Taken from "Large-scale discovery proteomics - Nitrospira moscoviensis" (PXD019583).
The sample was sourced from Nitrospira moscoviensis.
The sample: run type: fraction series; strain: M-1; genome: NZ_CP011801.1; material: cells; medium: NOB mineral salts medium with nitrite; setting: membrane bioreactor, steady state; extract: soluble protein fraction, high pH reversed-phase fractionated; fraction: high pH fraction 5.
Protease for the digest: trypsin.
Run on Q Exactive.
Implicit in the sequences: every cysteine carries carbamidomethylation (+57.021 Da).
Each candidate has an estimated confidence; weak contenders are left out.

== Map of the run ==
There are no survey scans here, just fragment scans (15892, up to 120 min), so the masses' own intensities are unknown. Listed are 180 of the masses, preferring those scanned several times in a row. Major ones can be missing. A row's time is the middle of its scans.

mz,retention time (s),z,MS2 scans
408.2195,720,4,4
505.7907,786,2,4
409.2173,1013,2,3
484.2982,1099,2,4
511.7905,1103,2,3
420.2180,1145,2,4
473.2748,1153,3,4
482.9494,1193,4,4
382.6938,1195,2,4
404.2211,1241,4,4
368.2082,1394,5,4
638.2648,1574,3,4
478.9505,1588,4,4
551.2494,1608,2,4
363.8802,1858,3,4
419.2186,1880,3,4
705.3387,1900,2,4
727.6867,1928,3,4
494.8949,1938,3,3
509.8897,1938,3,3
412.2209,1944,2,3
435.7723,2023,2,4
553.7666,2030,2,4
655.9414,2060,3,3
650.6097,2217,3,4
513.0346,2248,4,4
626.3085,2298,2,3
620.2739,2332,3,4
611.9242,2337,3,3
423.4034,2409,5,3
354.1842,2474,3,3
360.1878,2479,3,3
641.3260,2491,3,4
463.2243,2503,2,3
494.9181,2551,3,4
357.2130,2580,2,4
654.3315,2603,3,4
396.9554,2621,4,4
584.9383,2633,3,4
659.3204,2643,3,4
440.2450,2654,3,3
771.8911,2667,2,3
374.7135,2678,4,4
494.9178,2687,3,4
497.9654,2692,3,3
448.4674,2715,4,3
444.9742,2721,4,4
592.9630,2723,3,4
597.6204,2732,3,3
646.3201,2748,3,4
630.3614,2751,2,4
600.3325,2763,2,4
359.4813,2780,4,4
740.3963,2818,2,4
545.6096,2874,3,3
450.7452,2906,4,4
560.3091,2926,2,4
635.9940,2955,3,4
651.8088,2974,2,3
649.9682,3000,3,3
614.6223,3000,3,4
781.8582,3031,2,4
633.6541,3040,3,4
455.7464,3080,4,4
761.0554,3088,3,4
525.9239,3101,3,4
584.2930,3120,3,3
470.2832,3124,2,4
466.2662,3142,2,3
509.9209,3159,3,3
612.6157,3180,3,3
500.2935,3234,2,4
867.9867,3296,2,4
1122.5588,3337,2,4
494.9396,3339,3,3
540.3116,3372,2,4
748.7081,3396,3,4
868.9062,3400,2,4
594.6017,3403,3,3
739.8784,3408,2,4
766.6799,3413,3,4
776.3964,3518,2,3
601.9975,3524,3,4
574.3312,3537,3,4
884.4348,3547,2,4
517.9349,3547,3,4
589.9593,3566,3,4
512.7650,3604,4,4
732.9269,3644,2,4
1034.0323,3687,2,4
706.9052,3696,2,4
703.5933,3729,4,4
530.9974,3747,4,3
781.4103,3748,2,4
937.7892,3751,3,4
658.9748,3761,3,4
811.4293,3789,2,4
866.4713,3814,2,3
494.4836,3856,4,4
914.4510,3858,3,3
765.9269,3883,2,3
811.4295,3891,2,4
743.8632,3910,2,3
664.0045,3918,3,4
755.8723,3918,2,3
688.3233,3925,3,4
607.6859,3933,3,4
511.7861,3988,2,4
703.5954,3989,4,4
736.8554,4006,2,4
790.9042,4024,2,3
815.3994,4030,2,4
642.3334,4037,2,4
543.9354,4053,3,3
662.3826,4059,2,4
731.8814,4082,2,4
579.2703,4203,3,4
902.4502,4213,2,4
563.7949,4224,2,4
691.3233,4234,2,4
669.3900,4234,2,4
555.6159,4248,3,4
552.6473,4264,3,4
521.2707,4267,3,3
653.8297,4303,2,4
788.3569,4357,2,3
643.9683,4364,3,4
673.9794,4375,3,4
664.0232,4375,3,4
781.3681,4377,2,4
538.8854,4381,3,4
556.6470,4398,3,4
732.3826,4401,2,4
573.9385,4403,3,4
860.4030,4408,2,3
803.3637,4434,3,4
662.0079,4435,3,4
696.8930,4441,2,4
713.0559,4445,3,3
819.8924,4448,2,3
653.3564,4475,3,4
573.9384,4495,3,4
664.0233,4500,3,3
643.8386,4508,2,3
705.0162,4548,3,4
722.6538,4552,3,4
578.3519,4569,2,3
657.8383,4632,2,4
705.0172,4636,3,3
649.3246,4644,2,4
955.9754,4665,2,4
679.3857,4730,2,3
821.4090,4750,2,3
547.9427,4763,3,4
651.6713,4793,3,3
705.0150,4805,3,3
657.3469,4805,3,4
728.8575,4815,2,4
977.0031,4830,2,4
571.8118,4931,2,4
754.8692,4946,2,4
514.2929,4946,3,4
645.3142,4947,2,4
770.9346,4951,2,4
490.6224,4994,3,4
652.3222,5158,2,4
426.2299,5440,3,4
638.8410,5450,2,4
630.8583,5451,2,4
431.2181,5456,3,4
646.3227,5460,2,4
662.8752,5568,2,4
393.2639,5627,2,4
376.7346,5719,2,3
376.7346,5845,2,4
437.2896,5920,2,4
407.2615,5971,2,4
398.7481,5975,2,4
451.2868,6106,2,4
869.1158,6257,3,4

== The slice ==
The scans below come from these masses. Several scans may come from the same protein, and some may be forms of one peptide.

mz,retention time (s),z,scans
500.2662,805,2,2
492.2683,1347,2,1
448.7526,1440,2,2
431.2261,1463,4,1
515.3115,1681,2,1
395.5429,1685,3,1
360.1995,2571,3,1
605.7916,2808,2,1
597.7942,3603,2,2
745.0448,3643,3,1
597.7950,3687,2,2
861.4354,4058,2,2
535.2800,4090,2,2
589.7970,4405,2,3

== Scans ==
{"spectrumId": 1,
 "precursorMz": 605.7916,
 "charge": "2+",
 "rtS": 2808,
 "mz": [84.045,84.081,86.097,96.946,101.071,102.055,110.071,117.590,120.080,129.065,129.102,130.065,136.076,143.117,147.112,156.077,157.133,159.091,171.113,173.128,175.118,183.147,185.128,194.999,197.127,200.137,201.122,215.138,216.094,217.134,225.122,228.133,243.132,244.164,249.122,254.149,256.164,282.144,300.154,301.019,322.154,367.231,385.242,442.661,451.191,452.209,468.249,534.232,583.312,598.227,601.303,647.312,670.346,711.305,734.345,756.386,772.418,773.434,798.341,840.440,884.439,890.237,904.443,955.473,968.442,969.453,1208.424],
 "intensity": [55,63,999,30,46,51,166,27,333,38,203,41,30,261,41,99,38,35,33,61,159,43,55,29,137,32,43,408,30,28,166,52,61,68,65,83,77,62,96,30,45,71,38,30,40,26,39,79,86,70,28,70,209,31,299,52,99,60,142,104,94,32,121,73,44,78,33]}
First choice: ELGISLM(ox)EM(ox)R [99%]
Assigned peaks:
mz,ion
84.05,Imm-E-H2O
86.10,Imm-L/I
102.06,a1
175.12,y1
215.14,a2
225.12,b2-H2O
243.13,b2
282.14,b3-H2O
300.15,b3
322.15,y2
451.19,y3
534.23,y4-CH4SO
598.23,y4
647.31,y5-CH4SO
711.31,y5
734.35,y6-CH4SO
798.34,y6
904.44,y8-CH4SO
968.44,y8

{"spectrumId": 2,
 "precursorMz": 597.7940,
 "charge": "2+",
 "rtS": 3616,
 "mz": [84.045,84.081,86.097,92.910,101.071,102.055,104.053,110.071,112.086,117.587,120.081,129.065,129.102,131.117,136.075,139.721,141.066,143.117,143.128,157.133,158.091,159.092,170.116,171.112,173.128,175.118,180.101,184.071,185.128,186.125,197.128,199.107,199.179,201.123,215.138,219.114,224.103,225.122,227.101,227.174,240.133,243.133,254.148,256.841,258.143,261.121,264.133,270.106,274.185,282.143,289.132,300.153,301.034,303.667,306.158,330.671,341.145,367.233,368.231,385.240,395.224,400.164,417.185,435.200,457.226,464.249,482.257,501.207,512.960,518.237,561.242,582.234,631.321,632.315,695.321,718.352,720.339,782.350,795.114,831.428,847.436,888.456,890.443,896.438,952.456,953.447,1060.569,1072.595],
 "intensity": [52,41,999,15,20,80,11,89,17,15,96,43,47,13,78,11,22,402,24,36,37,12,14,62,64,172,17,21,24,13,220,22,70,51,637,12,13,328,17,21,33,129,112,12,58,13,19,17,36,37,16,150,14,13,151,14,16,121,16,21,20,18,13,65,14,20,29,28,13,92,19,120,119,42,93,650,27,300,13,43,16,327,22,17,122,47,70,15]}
Relative to scan 1, the neutral mass is about 16.00 Da lighter. Recurring here: that scan's b2, b3 and y1. Shifted by that mass: that scan's y2 to 306.16, y3 to 435.20, y4 to 582.23, y5 to 695.32, y6 to 782.35.
First choice: ELGISLM(ox)EMR [99%]
Assigned peaks:
mz,ion
84.05,Imm-E-H2O
86.10,Imm-L/I
102.06,a1
104.05,Imm-M
112.09,Imm-R-NH3
143.12,internal LG-CO
158.09,y1-NH3
171.11,internal LG
173.13,internal IS-CO
175.12,y1
201.12,internal IS
215.14,a2
225.12,b2-H2O
240.13,internal GIS-H2O
243.13,b2
258.14,internal GIS
282.14,b3-H2O
289.13,y2-NH3
300.15,b3
306.16,y2
395.22,b4-H2O
435.20,y3
482.26,b5-H2O
518.24,y4-CH4SO
582.23,y4
631.32,y5-CH4SO
695.32,y5
718.35,y6-CH4SO
782.35,y6
888.46,y8-CH4SO
952.46,y8

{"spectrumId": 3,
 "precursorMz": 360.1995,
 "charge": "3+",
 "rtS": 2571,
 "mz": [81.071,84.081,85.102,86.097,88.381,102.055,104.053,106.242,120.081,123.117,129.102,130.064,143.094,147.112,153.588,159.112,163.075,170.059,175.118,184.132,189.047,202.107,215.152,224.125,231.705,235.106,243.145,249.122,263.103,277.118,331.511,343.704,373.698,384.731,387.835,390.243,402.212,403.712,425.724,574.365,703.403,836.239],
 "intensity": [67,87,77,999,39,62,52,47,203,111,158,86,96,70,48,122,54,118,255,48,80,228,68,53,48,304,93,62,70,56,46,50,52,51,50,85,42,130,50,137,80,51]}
First choice: IDFEALSKR [95%]
Assigned peaks:
mz,ion
84.08,Imm-K-NH3
86.10,Imm-L/I
102.06,Imm-E
120.08,Imm-F
175.12,y1
390.24,y3
574.37,y5
703.40,y6

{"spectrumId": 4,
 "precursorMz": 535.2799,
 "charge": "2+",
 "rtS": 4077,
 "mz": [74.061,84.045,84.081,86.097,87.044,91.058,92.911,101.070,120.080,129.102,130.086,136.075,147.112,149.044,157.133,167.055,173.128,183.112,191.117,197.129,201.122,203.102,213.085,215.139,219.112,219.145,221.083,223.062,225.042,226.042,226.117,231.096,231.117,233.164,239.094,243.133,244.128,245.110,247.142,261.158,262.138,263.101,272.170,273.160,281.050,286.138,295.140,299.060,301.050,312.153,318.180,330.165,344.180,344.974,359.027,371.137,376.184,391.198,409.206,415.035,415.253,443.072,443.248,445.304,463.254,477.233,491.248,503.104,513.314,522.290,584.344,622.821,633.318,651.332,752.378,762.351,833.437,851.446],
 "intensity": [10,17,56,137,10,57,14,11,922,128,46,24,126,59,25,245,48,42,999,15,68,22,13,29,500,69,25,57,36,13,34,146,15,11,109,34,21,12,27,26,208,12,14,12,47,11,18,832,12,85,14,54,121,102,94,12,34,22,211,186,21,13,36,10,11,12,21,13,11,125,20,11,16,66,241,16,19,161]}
First choice: AFVTELFDK [99%]
Assigned peaks:
mz,ion
74.06,Imm-T
84.05,Imm-E-H2O
84.08,Imm-K-NH3
86.10,Imm-L/I
120.08,Imm-F
129.10,y1-H2O
130.09,y1-NH3
147.11,y1
173.13,internal VT-CO
183.11,internal VT-H2O
191.12,a2
201.12,internal VT
203.10,internal TE-CO
213.09,internal TE-H2O
215.14,internal EL-CO
219.11,b2
231.10,internal TE
233.16,internal LF-CO
243.13,internal EL
244.13,y2-H2O
245.11,y2-NH3
247.14,internal FV
261.16,internal LF
262.14,y2
263.10,internal FD
312.15,internal VTE-H2O
318.18,b3
330.17,internal VTE
344.18,internal TEL
376.18,internal LFD
391.20,y3-H2O
409.21,y3
443.25,internal VTEL
477.23,internal FVTE
491.25,y8-NH3++
522.29,y4
633.32,y5-H2O
651.33,y5
752.38,y6
833.44,y7-H2O
851.45,y7

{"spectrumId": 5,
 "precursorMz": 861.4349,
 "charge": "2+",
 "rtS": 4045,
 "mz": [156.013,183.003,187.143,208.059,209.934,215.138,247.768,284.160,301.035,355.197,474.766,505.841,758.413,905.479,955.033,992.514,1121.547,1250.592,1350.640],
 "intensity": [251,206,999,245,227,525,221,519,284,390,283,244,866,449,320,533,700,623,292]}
First choice: TLSAVEESFGPTGTLGR [90%]
Assigned peaks:
mz,ion
187.14,a2
215.14,b2
284.16,b3-H2O
355.20,b4-H2O
758.41,y8
905.48,y9
992.51,y10
1121.55,y11
1250.59,y12

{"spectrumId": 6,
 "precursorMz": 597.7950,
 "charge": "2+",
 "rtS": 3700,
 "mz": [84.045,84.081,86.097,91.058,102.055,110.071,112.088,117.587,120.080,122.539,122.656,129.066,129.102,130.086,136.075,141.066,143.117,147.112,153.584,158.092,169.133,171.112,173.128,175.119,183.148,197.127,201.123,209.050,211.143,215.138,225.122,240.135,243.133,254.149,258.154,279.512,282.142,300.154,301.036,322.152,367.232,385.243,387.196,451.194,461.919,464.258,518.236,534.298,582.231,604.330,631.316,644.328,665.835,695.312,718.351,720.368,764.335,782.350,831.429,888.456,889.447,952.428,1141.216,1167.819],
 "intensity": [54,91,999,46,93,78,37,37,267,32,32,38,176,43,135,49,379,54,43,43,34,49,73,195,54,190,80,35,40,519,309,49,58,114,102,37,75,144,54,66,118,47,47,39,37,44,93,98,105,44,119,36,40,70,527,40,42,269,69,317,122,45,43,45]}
Same precursor as scan 2. A modification may sit on another residue here, which would move the fragments between the two sites. The peaks in common include that scan's b2, b3, y1, y4, y5 and y6.
First choice: ELGISLMEM(ox)R [98%]
Assigned peaks:
mz,ion
84.05,Imm-E-H2O
86.10,Imm-L/I
102.06,a1
112.09,Imm-R-NH3
143.12,internal LG-CO
158.09,y1-NH3
171.11,internal LG
173.13,internal IS-CO
175.12,y1
201.12,internal IS
215.14,a2
225.12,b2-H2O
243.13,b2
258.15,y2-CH4SO
282.14,b3-H2O
300.15,b3
322.15,y2
387.20,y3-CH4SO
451.19,y3
518.24,y4-CH4SO
582.23,y4
631.32,y5-CH4SO
695.31,y5
718.35,y6-CH4SO
764.34,y6-H2O
782.35,y6
831.43,y7-CH4SO
888.46,y8-CH4SO

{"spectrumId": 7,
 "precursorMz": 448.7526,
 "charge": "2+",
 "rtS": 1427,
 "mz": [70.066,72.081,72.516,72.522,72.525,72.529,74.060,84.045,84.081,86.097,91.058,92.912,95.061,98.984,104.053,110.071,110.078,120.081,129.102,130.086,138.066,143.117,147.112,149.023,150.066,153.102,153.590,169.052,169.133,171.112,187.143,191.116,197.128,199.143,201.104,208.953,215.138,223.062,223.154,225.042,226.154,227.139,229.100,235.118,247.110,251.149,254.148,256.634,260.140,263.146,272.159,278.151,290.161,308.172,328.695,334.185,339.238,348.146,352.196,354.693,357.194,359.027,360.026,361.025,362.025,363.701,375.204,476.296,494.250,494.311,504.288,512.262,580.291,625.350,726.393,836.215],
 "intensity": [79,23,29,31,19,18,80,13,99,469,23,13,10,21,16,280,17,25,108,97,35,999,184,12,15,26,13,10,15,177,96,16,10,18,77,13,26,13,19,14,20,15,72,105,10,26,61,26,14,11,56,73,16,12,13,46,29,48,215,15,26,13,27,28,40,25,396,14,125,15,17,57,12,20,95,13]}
First choice: GLTLHPMK [99%]
Assigned peaks:
mz,ion
70.07,Imm-P
74.06,Imm-T
84.08,Imm-K-NH3
86.10,Imm-L/I
104.05,Imm-M
110.07,Imm-H
129.10,y1-H2O
130.09,y1-NH3
143.12,a2
147.11,y1
153.10,b2-H2O
171.11,b2
187.14,internal LT-CO
197.13,internal LT-H2O
201.10,internal PM-CO
215.14,internal LT
223.15,internal LH-CO
229.10,internal PM
235.12,internal HP
251.15,internal LH
254.15,b3-H2O
256.63,y4++
260.14,y2-H2O
272.16,b3
278.15,y2
334.19,internal TLH-H2O
352.20,internal TLH
354.69,y6-H2O++
357.19,y3-H2O
363.70,y6++
375.20,y3
494.25,y4-H2O
504.29,b5-H2O
512.26,y4
625.35,y5
726.39,y6

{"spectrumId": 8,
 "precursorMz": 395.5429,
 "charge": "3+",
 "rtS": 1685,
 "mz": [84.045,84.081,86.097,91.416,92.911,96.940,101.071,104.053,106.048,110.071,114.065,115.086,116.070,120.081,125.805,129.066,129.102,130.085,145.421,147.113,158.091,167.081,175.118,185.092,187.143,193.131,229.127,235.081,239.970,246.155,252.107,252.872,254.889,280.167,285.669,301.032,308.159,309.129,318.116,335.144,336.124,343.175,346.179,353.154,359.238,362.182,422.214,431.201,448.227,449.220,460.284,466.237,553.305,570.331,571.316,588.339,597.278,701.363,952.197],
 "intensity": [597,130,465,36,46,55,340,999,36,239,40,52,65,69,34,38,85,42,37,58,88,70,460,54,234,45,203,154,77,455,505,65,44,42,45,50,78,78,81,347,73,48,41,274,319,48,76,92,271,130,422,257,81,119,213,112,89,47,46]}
First choice: NHTLMQTIAR [99%]
Assigned peaks:
mz,ion
84.05,Imm-Q-NH3
86.10,Imm-L/I
101.07,Imm-Q
104.05,Imm-M
110.07,Imm-H
158.09,y1-NH3
175.12,y1
229.13,y2-NH3
235.08,b2-NH3
246.16,y2
252.11,b2
285.67,y5-H2O++
335.14,b3-H2O
336.12,b3-NH3
346.18,internal TLM
353.15,b3
359.24,y3
448.23,b4-H2O
460.28,y4
466.24,b4
570.33,y5-H2O
571.32,y5-NH3
588.34,y5
597.28,b5

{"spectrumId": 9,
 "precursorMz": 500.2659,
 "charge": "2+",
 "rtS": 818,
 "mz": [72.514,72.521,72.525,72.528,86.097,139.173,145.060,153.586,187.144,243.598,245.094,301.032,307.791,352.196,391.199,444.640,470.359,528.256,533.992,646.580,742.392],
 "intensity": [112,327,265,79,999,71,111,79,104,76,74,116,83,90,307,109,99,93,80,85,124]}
First choice: SGLTLHPM(ox)K [99%]
Assigned peaks:
mz,ion
86.10,Imm-L/I
145.06,b2
245.09,internal PM(ox)
352.20,internal TLH
391.20,y3
528.26,y4
742.39,y6

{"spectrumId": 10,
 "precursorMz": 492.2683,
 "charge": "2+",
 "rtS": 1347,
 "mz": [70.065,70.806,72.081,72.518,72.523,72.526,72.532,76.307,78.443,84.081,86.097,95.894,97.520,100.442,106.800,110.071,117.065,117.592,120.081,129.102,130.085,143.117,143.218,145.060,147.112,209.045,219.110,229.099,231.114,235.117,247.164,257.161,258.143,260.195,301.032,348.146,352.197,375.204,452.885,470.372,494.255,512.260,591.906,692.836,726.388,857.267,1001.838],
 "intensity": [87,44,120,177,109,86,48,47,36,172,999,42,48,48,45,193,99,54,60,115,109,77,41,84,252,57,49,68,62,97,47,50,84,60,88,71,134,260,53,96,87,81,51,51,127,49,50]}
Against scan 9, this peptide measures about 16.00 Da lighter. The peaks in common include that scan's b2. Shifted by that mass: that scan's y3 to 375.20, y4 to 512.26, y6 to 726.39.
First choice: SGLTLHPMK [99%]
Assigned peaks:
mz,ion
70.07,Imm-P
84.08,Imm-K-NH3
86.10,Imm-L/I
110.07,Imm-H
117.07,a2
129.10,y1-H2O
130.09,y1-NH3
145.06,b2
147.11,y1
229.10,internal PM
235.12,internal HP
258.14,b3
352.20,internal TLH
375.20,y3
512.26,y4
726.39,y6

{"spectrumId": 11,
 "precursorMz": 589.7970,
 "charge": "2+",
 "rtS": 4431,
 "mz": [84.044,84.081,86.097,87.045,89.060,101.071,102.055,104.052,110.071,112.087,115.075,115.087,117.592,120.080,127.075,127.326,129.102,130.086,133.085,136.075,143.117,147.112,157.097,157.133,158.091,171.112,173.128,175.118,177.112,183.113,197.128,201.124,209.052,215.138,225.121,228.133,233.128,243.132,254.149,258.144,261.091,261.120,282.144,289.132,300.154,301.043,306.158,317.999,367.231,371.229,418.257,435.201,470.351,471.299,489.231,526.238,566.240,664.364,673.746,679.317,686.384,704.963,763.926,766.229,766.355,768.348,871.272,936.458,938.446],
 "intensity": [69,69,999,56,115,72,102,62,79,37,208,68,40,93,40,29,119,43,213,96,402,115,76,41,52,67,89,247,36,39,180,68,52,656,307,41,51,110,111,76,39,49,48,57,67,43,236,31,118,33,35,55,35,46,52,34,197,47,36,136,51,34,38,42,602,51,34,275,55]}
Compared with scan 2, this peptide measures about 15.99 Da lighter. Recurring here: that scan's b2, b3, y1, y2 and y3. Shifted by that mass: that scan's y4 to 566.24, y5 to 679.32, y6 to 766.36, y8 to 936.46.
First choice: ELGISLMEMR [99%]
Assigned peaks:
mz,ion
84.04,Imm-E-H2O
86.10,Imm-L/I
102.06,a1
104.05,Imm-M
112.09,Imm-R-NH3
143.12,internal LG-CO
158.09,y1-NH3
171.11,internal LG
173.13,internal IS-CO
175.12,y1
183.11,internal IS-H2O
201.12,internal IS
215.14,a2
225.12,b2-H2O
243.13,b2
258.14,internal GIS
261.09,internal ME
282.14,b3-H2O
289.13,y2-NH3
300.15,b3
306.16,y2
371.23,internal LGIS
435.20,y3
566.24,y4
679.32,y5
766.36,y6
936.46,y8

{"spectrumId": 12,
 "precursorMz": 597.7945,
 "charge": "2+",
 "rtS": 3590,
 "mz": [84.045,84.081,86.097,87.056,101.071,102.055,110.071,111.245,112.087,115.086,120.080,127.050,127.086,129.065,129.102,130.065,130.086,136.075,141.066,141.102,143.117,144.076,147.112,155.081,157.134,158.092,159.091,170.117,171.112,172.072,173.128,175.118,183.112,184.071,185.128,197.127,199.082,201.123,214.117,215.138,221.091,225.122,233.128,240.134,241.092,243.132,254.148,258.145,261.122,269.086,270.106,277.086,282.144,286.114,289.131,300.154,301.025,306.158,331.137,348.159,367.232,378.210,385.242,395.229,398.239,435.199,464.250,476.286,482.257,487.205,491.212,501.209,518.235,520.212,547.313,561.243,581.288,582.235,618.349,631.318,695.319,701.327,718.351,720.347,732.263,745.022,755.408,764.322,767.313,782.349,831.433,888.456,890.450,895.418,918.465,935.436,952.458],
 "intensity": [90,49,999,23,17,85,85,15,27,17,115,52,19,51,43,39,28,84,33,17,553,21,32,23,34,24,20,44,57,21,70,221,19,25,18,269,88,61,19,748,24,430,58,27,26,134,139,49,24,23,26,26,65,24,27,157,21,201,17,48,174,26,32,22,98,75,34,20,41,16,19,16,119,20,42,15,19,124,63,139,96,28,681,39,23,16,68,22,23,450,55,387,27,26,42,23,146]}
Same precursor as scan 2 and at about the same time. Recurring here: scan 2's b3, y1, y2, y3, y4, y5, y6 and y8.
First choice: ELGISLM(ox)EMR [99%]
Assigned peaks:
mz,ion
84.05,Imm-E-H2O
86.10,Imm-L/I
102.06,a1
112.09,Imm-R-NH3
143.12,internal LG-CO
158.09,y1-NH3
171.11,internal LG
173.13,internal IS-CO
175.12,y1
183.11,internal IS-H2O
201.12,internal IS
215.14,a2
225.12,b2-H2O
240.13,internal GIS-H2O
243.13,b2
258.15,internal GIS
277.09,internal M(ox)E
282.14,b3-H2O
289.13,y2-NH3
300.15,b3
306.16,y2
348.16,y5++
395.23,b4-H2O
435.20,y3
482.26,b5-H2O
518.24,y4-CH4SO
582.24,y4
631.32,y5-CH4SO
695.32,y5
718.35,y6-CH4SO
782.35,y6
831.43,y7-CH4SO
888.46,y8-CH4SO
935.44,y8-NH3
952.46,y8

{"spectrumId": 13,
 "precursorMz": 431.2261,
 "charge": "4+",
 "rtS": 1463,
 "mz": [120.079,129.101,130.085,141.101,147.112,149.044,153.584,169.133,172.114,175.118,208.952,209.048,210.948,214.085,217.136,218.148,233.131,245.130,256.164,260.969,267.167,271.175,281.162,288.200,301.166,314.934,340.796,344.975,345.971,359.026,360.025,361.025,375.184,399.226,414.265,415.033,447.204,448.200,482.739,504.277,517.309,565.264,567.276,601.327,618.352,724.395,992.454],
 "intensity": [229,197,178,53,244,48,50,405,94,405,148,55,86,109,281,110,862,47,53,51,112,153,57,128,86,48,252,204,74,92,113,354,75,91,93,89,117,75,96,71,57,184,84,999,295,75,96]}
First choice: unknown

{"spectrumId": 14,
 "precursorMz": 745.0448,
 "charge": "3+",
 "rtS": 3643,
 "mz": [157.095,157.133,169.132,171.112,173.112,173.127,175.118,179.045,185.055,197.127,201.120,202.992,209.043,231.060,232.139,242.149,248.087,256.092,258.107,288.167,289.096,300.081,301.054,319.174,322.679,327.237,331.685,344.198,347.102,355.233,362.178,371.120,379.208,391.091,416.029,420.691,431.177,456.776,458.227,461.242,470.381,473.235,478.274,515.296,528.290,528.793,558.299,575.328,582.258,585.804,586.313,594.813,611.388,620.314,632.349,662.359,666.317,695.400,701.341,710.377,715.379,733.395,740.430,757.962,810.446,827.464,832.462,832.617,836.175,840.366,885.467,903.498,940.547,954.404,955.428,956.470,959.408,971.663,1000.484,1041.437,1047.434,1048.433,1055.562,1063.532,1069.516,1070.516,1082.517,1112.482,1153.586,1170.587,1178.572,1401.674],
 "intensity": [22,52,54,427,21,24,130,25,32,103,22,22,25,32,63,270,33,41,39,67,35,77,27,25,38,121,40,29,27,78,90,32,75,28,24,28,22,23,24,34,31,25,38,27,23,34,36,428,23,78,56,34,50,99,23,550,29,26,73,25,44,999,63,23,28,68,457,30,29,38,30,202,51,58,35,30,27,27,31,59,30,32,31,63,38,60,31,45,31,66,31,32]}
First choice: VAAIKQESLDDCAVASPVFGR [99%]
Assigned peaks:
mz,ion
169.13,internal PV-CO
171.11,b2
175.12,y1
197.13,internal PV
231.06,internal DD
232.14,y2
242.15,b3
258.11,internal QE
288.17,y5++
322.68,y6-H2O++
327.24,a4
331.69,y6++
344.20,internal PVF
347.10,internal DCA
355.23,b4
362.18,y3-NH3
379.21,y3
391.09,internal DDC
431.18,internal SLDD
458.23,internal QESL
461.24,y4-NH3
473.24,internal KQES
478.27,y4
528.29,b10++
558.30,y5-NH3
575.33,y5
585.80,b11++
611.39,b6
662.36,y6
701.34,b13++
715.38,y7-H2O
733.40,y7
740.43,b7
810.45,b8-NH3
827.46,b8
832.46,y8
903.50,y9
940.55,b9
1055.56,b10
1063.53,y10
1153.59,b11-NH3
1170.59,b11
1178.57,y11
1401.67,b13

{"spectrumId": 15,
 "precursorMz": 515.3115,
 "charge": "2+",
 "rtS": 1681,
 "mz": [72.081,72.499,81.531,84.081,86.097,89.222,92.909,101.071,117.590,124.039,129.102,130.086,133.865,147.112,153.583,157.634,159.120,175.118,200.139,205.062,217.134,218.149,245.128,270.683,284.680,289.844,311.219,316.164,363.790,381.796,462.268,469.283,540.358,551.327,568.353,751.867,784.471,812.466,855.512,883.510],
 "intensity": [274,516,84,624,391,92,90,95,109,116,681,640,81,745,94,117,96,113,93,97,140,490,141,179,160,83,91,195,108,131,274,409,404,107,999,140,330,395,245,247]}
First choice: RLQAVPFAK [99%]
Assigned peaks:
mz,ion
72.08,Imm-V
84.08,Imm-K-NH3
86.10,Imm-L/I
101.07,Imm-Q
129.10,y1-H2O
130.09,y1-NH3
147.11,y1
200.14,y2-H2O
217.13,internal PF-CO
218.15,y2
245.13,internal PF
284.68,b5++
316.16,internal PFA
462.27,y4
469.28,b4
540.36,a5
551.33,b5-NH3
568.35,b5
812.47,b7
855.51,a8
883.51,b8

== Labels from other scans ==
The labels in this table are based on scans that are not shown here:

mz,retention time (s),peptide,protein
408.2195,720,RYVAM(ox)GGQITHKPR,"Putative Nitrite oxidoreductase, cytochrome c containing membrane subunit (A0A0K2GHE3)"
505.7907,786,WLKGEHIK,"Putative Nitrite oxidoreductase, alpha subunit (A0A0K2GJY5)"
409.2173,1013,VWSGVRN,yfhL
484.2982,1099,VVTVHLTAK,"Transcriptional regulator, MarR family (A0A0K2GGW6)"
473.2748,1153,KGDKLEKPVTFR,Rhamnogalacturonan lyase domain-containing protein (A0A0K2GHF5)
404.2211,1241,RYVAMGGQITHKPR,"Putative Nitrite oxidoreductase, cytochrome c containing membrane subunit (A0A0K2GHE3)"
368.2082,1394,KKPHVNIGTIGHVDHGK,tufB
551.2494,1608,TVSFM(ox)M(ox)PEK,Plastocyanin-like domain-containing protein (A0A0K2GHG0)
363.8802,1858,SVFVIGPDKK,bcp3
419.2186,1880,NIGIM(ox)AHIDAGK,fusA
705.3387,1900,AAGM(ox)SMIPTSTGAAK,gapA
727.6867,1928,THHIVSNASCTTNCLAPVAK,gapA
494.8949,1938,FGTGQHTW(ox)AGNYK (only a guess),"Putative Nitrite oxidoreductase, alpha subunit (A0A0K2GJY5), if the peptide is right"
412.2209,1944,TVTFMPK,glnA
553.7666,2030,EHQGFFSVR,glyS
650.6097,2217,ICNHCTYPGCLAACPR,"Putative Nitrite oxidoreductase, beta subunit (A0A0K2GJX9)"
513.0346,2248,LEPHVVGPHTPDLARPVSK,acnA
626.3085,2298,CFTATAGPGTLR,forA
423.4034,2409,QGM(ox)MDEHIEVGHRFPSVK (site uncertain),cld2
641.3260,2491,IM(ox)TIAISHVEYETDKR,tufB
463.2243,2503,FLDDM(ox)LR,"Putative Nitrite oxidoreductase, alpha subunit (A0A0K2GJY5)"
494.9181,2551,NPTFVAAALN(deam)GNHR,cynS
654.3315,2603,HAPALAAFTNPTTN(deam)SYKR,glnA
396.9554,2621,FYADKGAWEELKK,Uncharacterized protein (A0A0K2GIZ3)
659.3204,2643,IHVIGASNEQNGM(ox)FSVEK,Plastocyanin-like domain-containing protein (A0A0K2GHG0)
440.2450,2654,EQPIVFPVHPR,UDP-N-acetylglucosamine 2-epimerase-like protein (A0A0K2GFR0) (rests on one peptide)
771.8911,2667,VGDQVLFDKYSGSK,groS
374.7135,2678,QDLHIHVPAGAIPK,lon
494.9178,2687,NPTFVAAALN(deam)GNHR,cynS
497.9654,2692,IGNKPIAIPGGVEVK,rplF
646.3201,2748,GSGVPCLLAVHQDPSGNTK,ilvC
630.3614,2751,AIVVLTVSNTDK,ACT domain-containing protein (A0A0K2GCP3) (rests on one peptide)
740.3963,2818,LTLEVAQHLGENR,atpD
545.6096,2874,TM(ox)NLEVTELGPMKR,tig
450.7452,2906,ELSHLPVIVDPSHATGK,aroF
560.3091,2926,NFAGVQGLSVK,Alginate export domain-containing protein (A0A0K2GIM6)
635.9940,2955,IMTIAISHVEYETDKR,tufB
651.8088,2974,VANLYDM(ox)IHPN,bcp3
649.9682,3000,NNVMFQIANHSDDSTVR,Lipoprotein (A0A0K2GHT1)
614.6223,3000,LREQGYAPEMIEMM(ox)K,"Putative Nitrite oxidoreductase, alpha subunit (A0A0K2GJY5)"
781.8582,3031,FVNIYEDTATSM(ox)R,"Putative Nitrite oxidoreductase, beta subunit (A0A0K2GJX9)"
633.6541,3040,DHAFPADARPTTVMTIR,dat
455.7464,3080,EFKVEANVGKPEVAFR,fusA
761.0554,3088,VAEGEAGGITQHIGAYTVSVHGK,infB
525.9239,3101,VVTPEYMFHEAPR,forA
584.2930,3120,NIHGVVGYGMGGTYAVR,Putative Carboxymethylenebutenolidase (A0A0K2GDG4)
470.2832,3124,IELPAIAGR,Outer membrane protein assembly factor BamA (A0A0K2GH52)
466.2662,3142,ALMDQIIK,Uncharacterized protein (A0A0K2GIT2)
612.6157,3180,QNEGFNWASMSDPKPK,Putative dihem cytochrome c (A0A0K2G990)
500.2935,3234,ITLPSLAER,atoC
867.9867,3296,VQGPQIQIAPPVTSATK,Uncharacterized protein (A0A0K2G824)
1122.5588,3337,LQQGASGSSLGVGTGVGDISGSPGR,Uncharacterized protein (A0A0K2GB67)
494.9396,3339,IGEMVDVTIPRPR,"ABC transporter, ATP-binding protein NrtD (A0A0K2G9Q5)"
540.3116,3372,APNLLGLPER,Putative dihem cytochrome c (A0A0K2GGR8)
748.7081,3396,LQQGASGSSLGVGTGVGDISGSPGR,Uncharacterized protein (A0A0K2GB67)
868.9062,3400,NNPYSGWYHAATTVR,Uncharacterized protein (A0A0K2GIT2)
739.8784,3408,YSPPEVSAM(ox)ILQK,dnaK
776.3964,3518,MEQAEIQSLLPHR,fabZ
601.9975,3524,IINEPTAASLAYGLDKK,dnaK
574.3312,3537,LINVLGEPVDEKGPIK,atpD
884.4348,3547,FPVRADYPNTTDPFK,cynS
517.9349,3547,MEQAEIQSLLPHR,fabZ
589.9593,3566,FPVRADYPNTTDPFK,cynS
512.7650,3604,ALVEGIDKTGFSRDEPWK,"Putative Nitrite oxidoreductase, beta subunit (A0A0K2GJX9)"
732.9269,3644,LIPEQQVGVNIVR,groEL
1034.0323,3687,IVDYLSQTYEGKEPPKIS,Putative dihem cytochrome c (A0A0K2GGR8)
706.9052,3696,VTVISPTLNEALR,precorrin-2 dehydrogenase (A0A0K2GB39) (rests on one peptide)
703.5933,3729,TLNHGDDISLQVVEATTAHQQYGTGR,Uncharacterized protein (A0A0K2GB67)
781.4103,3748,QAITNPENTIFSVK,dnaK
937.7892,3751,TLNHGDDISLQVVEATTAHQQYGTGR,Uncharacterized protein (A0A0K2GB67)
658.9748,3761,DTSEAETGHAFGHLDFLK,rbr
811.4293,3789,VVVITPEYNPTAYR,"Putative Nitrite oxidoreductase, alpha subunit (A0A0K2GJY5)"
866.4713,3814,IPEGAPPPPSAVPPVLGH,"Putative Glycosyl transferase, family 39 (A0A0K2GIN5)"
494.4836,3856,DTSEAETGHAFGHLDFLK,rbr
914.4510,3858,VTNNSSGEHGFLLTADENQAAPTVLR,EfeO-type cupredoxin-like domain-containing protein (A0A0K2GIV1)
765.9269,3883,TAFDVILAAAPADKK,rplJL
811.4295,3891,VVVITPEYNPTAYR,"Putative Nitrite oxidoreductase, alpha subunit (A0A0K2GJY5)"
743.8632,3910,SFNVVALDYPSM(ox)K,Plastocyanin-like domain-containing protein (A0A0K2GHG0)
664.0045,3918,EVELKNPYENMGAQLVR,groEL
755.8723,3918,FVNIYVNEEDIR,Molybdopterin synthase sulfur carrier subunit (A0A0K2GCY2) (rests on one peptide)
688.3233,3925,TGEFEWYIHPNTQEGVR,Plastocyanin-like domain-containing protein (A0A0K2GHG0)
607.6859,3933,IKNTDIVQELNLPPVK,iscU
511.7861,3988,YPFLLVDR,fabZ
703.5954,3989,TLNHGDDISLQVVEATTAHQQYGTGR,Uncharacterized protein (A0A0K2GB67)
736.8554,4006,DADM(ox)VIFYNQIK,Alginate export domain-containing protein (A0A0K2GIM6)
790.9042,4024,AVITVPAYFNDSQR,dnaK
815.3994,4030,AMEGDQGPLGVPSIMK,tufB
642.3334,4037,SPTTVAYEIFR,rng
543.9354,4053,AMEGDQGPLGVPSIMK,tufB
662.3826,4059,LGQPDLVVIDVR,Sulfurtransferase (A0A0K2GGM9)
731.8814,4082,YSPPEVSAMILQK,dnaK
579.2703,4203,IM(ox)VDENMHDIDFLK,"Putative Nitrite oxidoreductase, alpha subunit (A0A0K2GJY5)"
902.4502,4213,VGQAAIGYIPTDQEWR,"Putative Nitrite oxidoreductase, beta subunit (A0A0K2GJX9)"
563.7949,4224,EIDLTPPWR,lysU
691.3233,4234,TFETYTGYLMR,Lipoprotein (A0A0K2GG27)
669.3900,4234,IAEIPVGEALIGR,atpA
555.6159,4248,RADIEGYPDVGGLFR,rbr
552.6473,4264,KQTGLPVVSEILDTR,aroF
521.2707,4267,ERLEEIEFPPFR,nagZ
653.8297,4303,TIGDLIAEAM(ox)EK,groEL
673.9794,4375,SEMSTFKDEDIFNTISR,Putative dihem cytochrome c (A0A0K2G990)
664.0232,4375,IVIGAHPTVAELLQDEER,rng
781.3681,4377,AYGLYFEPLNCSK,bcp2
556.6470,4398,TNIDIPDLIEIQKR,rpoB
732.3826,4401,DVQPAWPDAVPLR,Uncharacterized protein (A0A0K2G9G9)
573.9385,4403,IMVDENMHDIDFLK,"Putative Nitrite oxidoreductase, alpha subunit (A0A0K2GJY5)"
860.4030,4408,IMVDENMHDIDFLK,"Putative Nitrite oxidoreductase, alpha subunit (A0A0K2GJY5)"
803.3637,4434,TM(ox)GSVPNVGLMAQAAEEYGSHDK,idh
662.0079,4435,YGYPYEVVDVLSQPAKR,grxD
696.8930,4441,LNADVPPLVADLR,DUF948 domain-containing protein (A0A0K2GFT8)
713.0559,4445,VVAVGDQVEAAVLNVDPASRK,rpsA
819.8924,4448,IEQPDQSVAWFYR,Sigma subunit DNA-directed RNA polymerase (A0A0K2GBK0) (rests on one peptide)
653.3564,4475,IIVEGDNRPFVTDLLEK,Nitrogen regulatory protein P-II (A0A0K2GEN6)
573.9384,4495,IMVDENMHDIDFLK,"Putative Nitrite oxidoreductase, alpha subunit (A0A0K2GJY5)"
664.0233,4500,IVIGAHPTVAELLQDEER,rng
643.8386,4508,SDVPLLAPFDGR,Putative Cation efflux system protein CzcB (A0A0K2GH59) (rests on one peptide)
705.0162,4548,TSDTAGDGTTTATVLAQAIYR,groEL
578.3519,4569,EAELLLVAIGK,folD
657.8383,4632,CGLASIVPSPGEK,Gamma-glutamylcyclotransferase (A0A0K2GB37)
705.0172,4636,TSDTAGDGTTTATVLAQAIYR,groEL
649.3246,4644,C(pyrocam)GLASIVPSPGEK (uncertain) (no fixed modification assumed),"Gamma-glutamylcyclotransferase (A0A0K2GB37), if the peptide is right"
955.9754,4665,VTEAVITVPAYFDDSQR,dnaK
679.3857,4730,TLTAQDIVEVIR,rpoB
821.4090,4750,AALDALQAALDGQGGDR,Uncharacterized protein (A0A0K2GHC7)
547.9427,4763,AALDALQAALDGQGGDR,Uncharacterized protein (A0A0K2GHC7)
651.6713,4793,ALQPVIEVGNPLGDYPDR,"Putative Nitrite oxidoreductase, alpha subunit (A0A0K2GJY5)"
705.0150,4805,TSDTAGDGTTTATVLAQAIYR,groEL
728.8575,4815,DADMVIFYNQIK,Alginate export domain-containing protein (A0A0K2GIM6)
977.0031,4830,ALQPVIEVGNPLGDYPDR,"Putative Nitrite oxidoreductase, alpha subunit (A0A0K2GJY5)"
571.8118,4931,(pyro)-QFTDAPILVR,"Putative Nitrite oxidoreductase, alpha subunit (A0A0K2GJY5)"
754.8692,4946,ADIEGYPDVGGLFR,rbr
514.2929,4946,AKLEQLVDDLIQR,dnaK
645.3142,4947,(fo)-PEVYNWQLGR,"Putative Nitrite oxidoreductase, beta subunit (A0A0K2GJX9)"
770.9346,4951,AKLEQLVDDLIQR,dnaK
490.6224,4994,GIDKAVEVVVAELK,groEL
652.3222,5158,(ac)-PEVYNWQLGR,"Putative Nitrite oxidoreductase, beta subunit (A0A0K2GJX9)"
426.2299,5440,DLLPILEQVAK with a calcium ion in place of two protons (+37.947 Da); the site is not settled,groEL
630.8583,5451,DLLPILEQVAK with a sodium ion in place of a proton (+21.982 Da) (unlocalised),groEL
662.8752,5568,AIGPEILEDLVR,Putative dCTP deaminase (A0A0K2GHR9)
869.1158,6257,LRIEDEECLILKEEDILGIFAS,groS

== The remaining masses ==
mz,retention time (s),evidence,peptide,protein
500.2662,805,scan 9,SGLTLHPM(ox)K,glnB
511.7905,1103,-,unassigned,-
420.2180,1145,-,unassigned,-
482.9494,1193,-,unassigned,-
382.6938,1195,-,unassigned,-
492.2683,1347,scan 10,SGLTLHPMK,glnB
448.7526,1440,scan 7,GLTLHPMK,glnB
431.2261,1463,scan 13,unassigned,-
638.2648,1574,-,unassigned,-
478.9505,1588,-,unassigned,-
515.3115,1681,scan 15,RLQAVPFAK,dksA
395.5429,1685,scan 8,NHTLMQTIAR,Type I restriction enzyme endonuclease subunit (A0A0K2GA96)
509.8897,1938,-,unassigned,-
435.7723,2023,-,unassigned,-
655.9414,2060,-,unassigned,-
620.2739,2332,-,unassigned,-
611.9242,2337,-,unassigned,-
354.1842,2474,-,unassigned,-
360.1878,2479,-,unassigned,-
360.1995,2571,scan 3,IDFEALSKR,Type I restriction enzyme endonuclease subunit (A0A0K2GA96)
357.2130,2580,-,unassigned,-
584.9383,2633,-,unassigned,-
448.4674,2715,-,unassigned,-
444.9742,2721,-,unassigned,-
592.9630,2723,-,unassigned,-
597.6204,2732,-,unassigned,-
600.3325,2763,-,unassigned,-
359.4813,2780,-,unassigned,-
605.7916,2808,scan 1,ELGISLM(ox)EM(ox)R,dksA
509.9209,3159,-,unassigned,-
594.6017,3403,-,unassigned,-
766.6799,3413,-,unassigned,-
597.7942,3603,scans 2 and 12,ELGISLM(ox)EMR,dksA
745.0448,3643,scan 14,VAAIKQESLDDCAVASPVFGR,TniQ domain-containing protein (A0A0K2G7H6)
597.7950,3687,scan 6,ELGISLMEM(ox)R,dksA
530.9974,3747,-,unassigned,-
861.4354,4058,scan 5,TLSAVEESFGPTGTLGR,Type I restriction enzyme endonuclease subunit (A0A0K2GA96)
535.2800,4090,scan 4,AFVTELFDK,glnB
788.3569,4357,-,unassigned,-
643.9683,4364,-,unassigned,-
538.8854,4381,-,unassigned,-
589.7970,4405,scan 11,ELGISLMEMR,dksA
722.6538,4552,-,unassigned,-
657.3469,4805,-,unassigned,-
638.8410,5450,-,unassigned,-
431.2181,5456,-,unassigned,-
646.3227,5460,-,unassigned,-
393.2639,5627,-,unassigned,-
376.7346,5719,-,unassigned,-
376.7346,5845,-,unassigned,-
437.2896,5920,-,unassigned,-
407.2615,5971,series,"probably an ethoxylated polymer, one of a series with steps of C2H4O",-
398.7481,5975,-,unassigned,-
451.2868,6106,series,"probably an ethoxylated polymer, one of a series with steps of C2H4O",-

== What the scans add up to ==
- Scans 1, 2, 6, 11, 12 and 15: 2 peptides of DnaK suppressor protein (Modular protein) (dksA, A0A0K2G9N8). These scans cover residues 111-120 and 153-161 of its 183 residues.
- Scans 3, 5 and 8: 3 peptides of Type I restriction enzyme endonuclease subunit (NITMOv2_1464, A0A0K2GA96). These scans cover residues 26-42, 672-681 and 868-876 of its 1060 residues.
- Scans 4, 7, 9 and 10: 3 peptides of Nitrogen regulatory protein P-II (glnB, A0A0K2GJU3). These scans cover residues 2-10 and 22-30 of its 113 residues.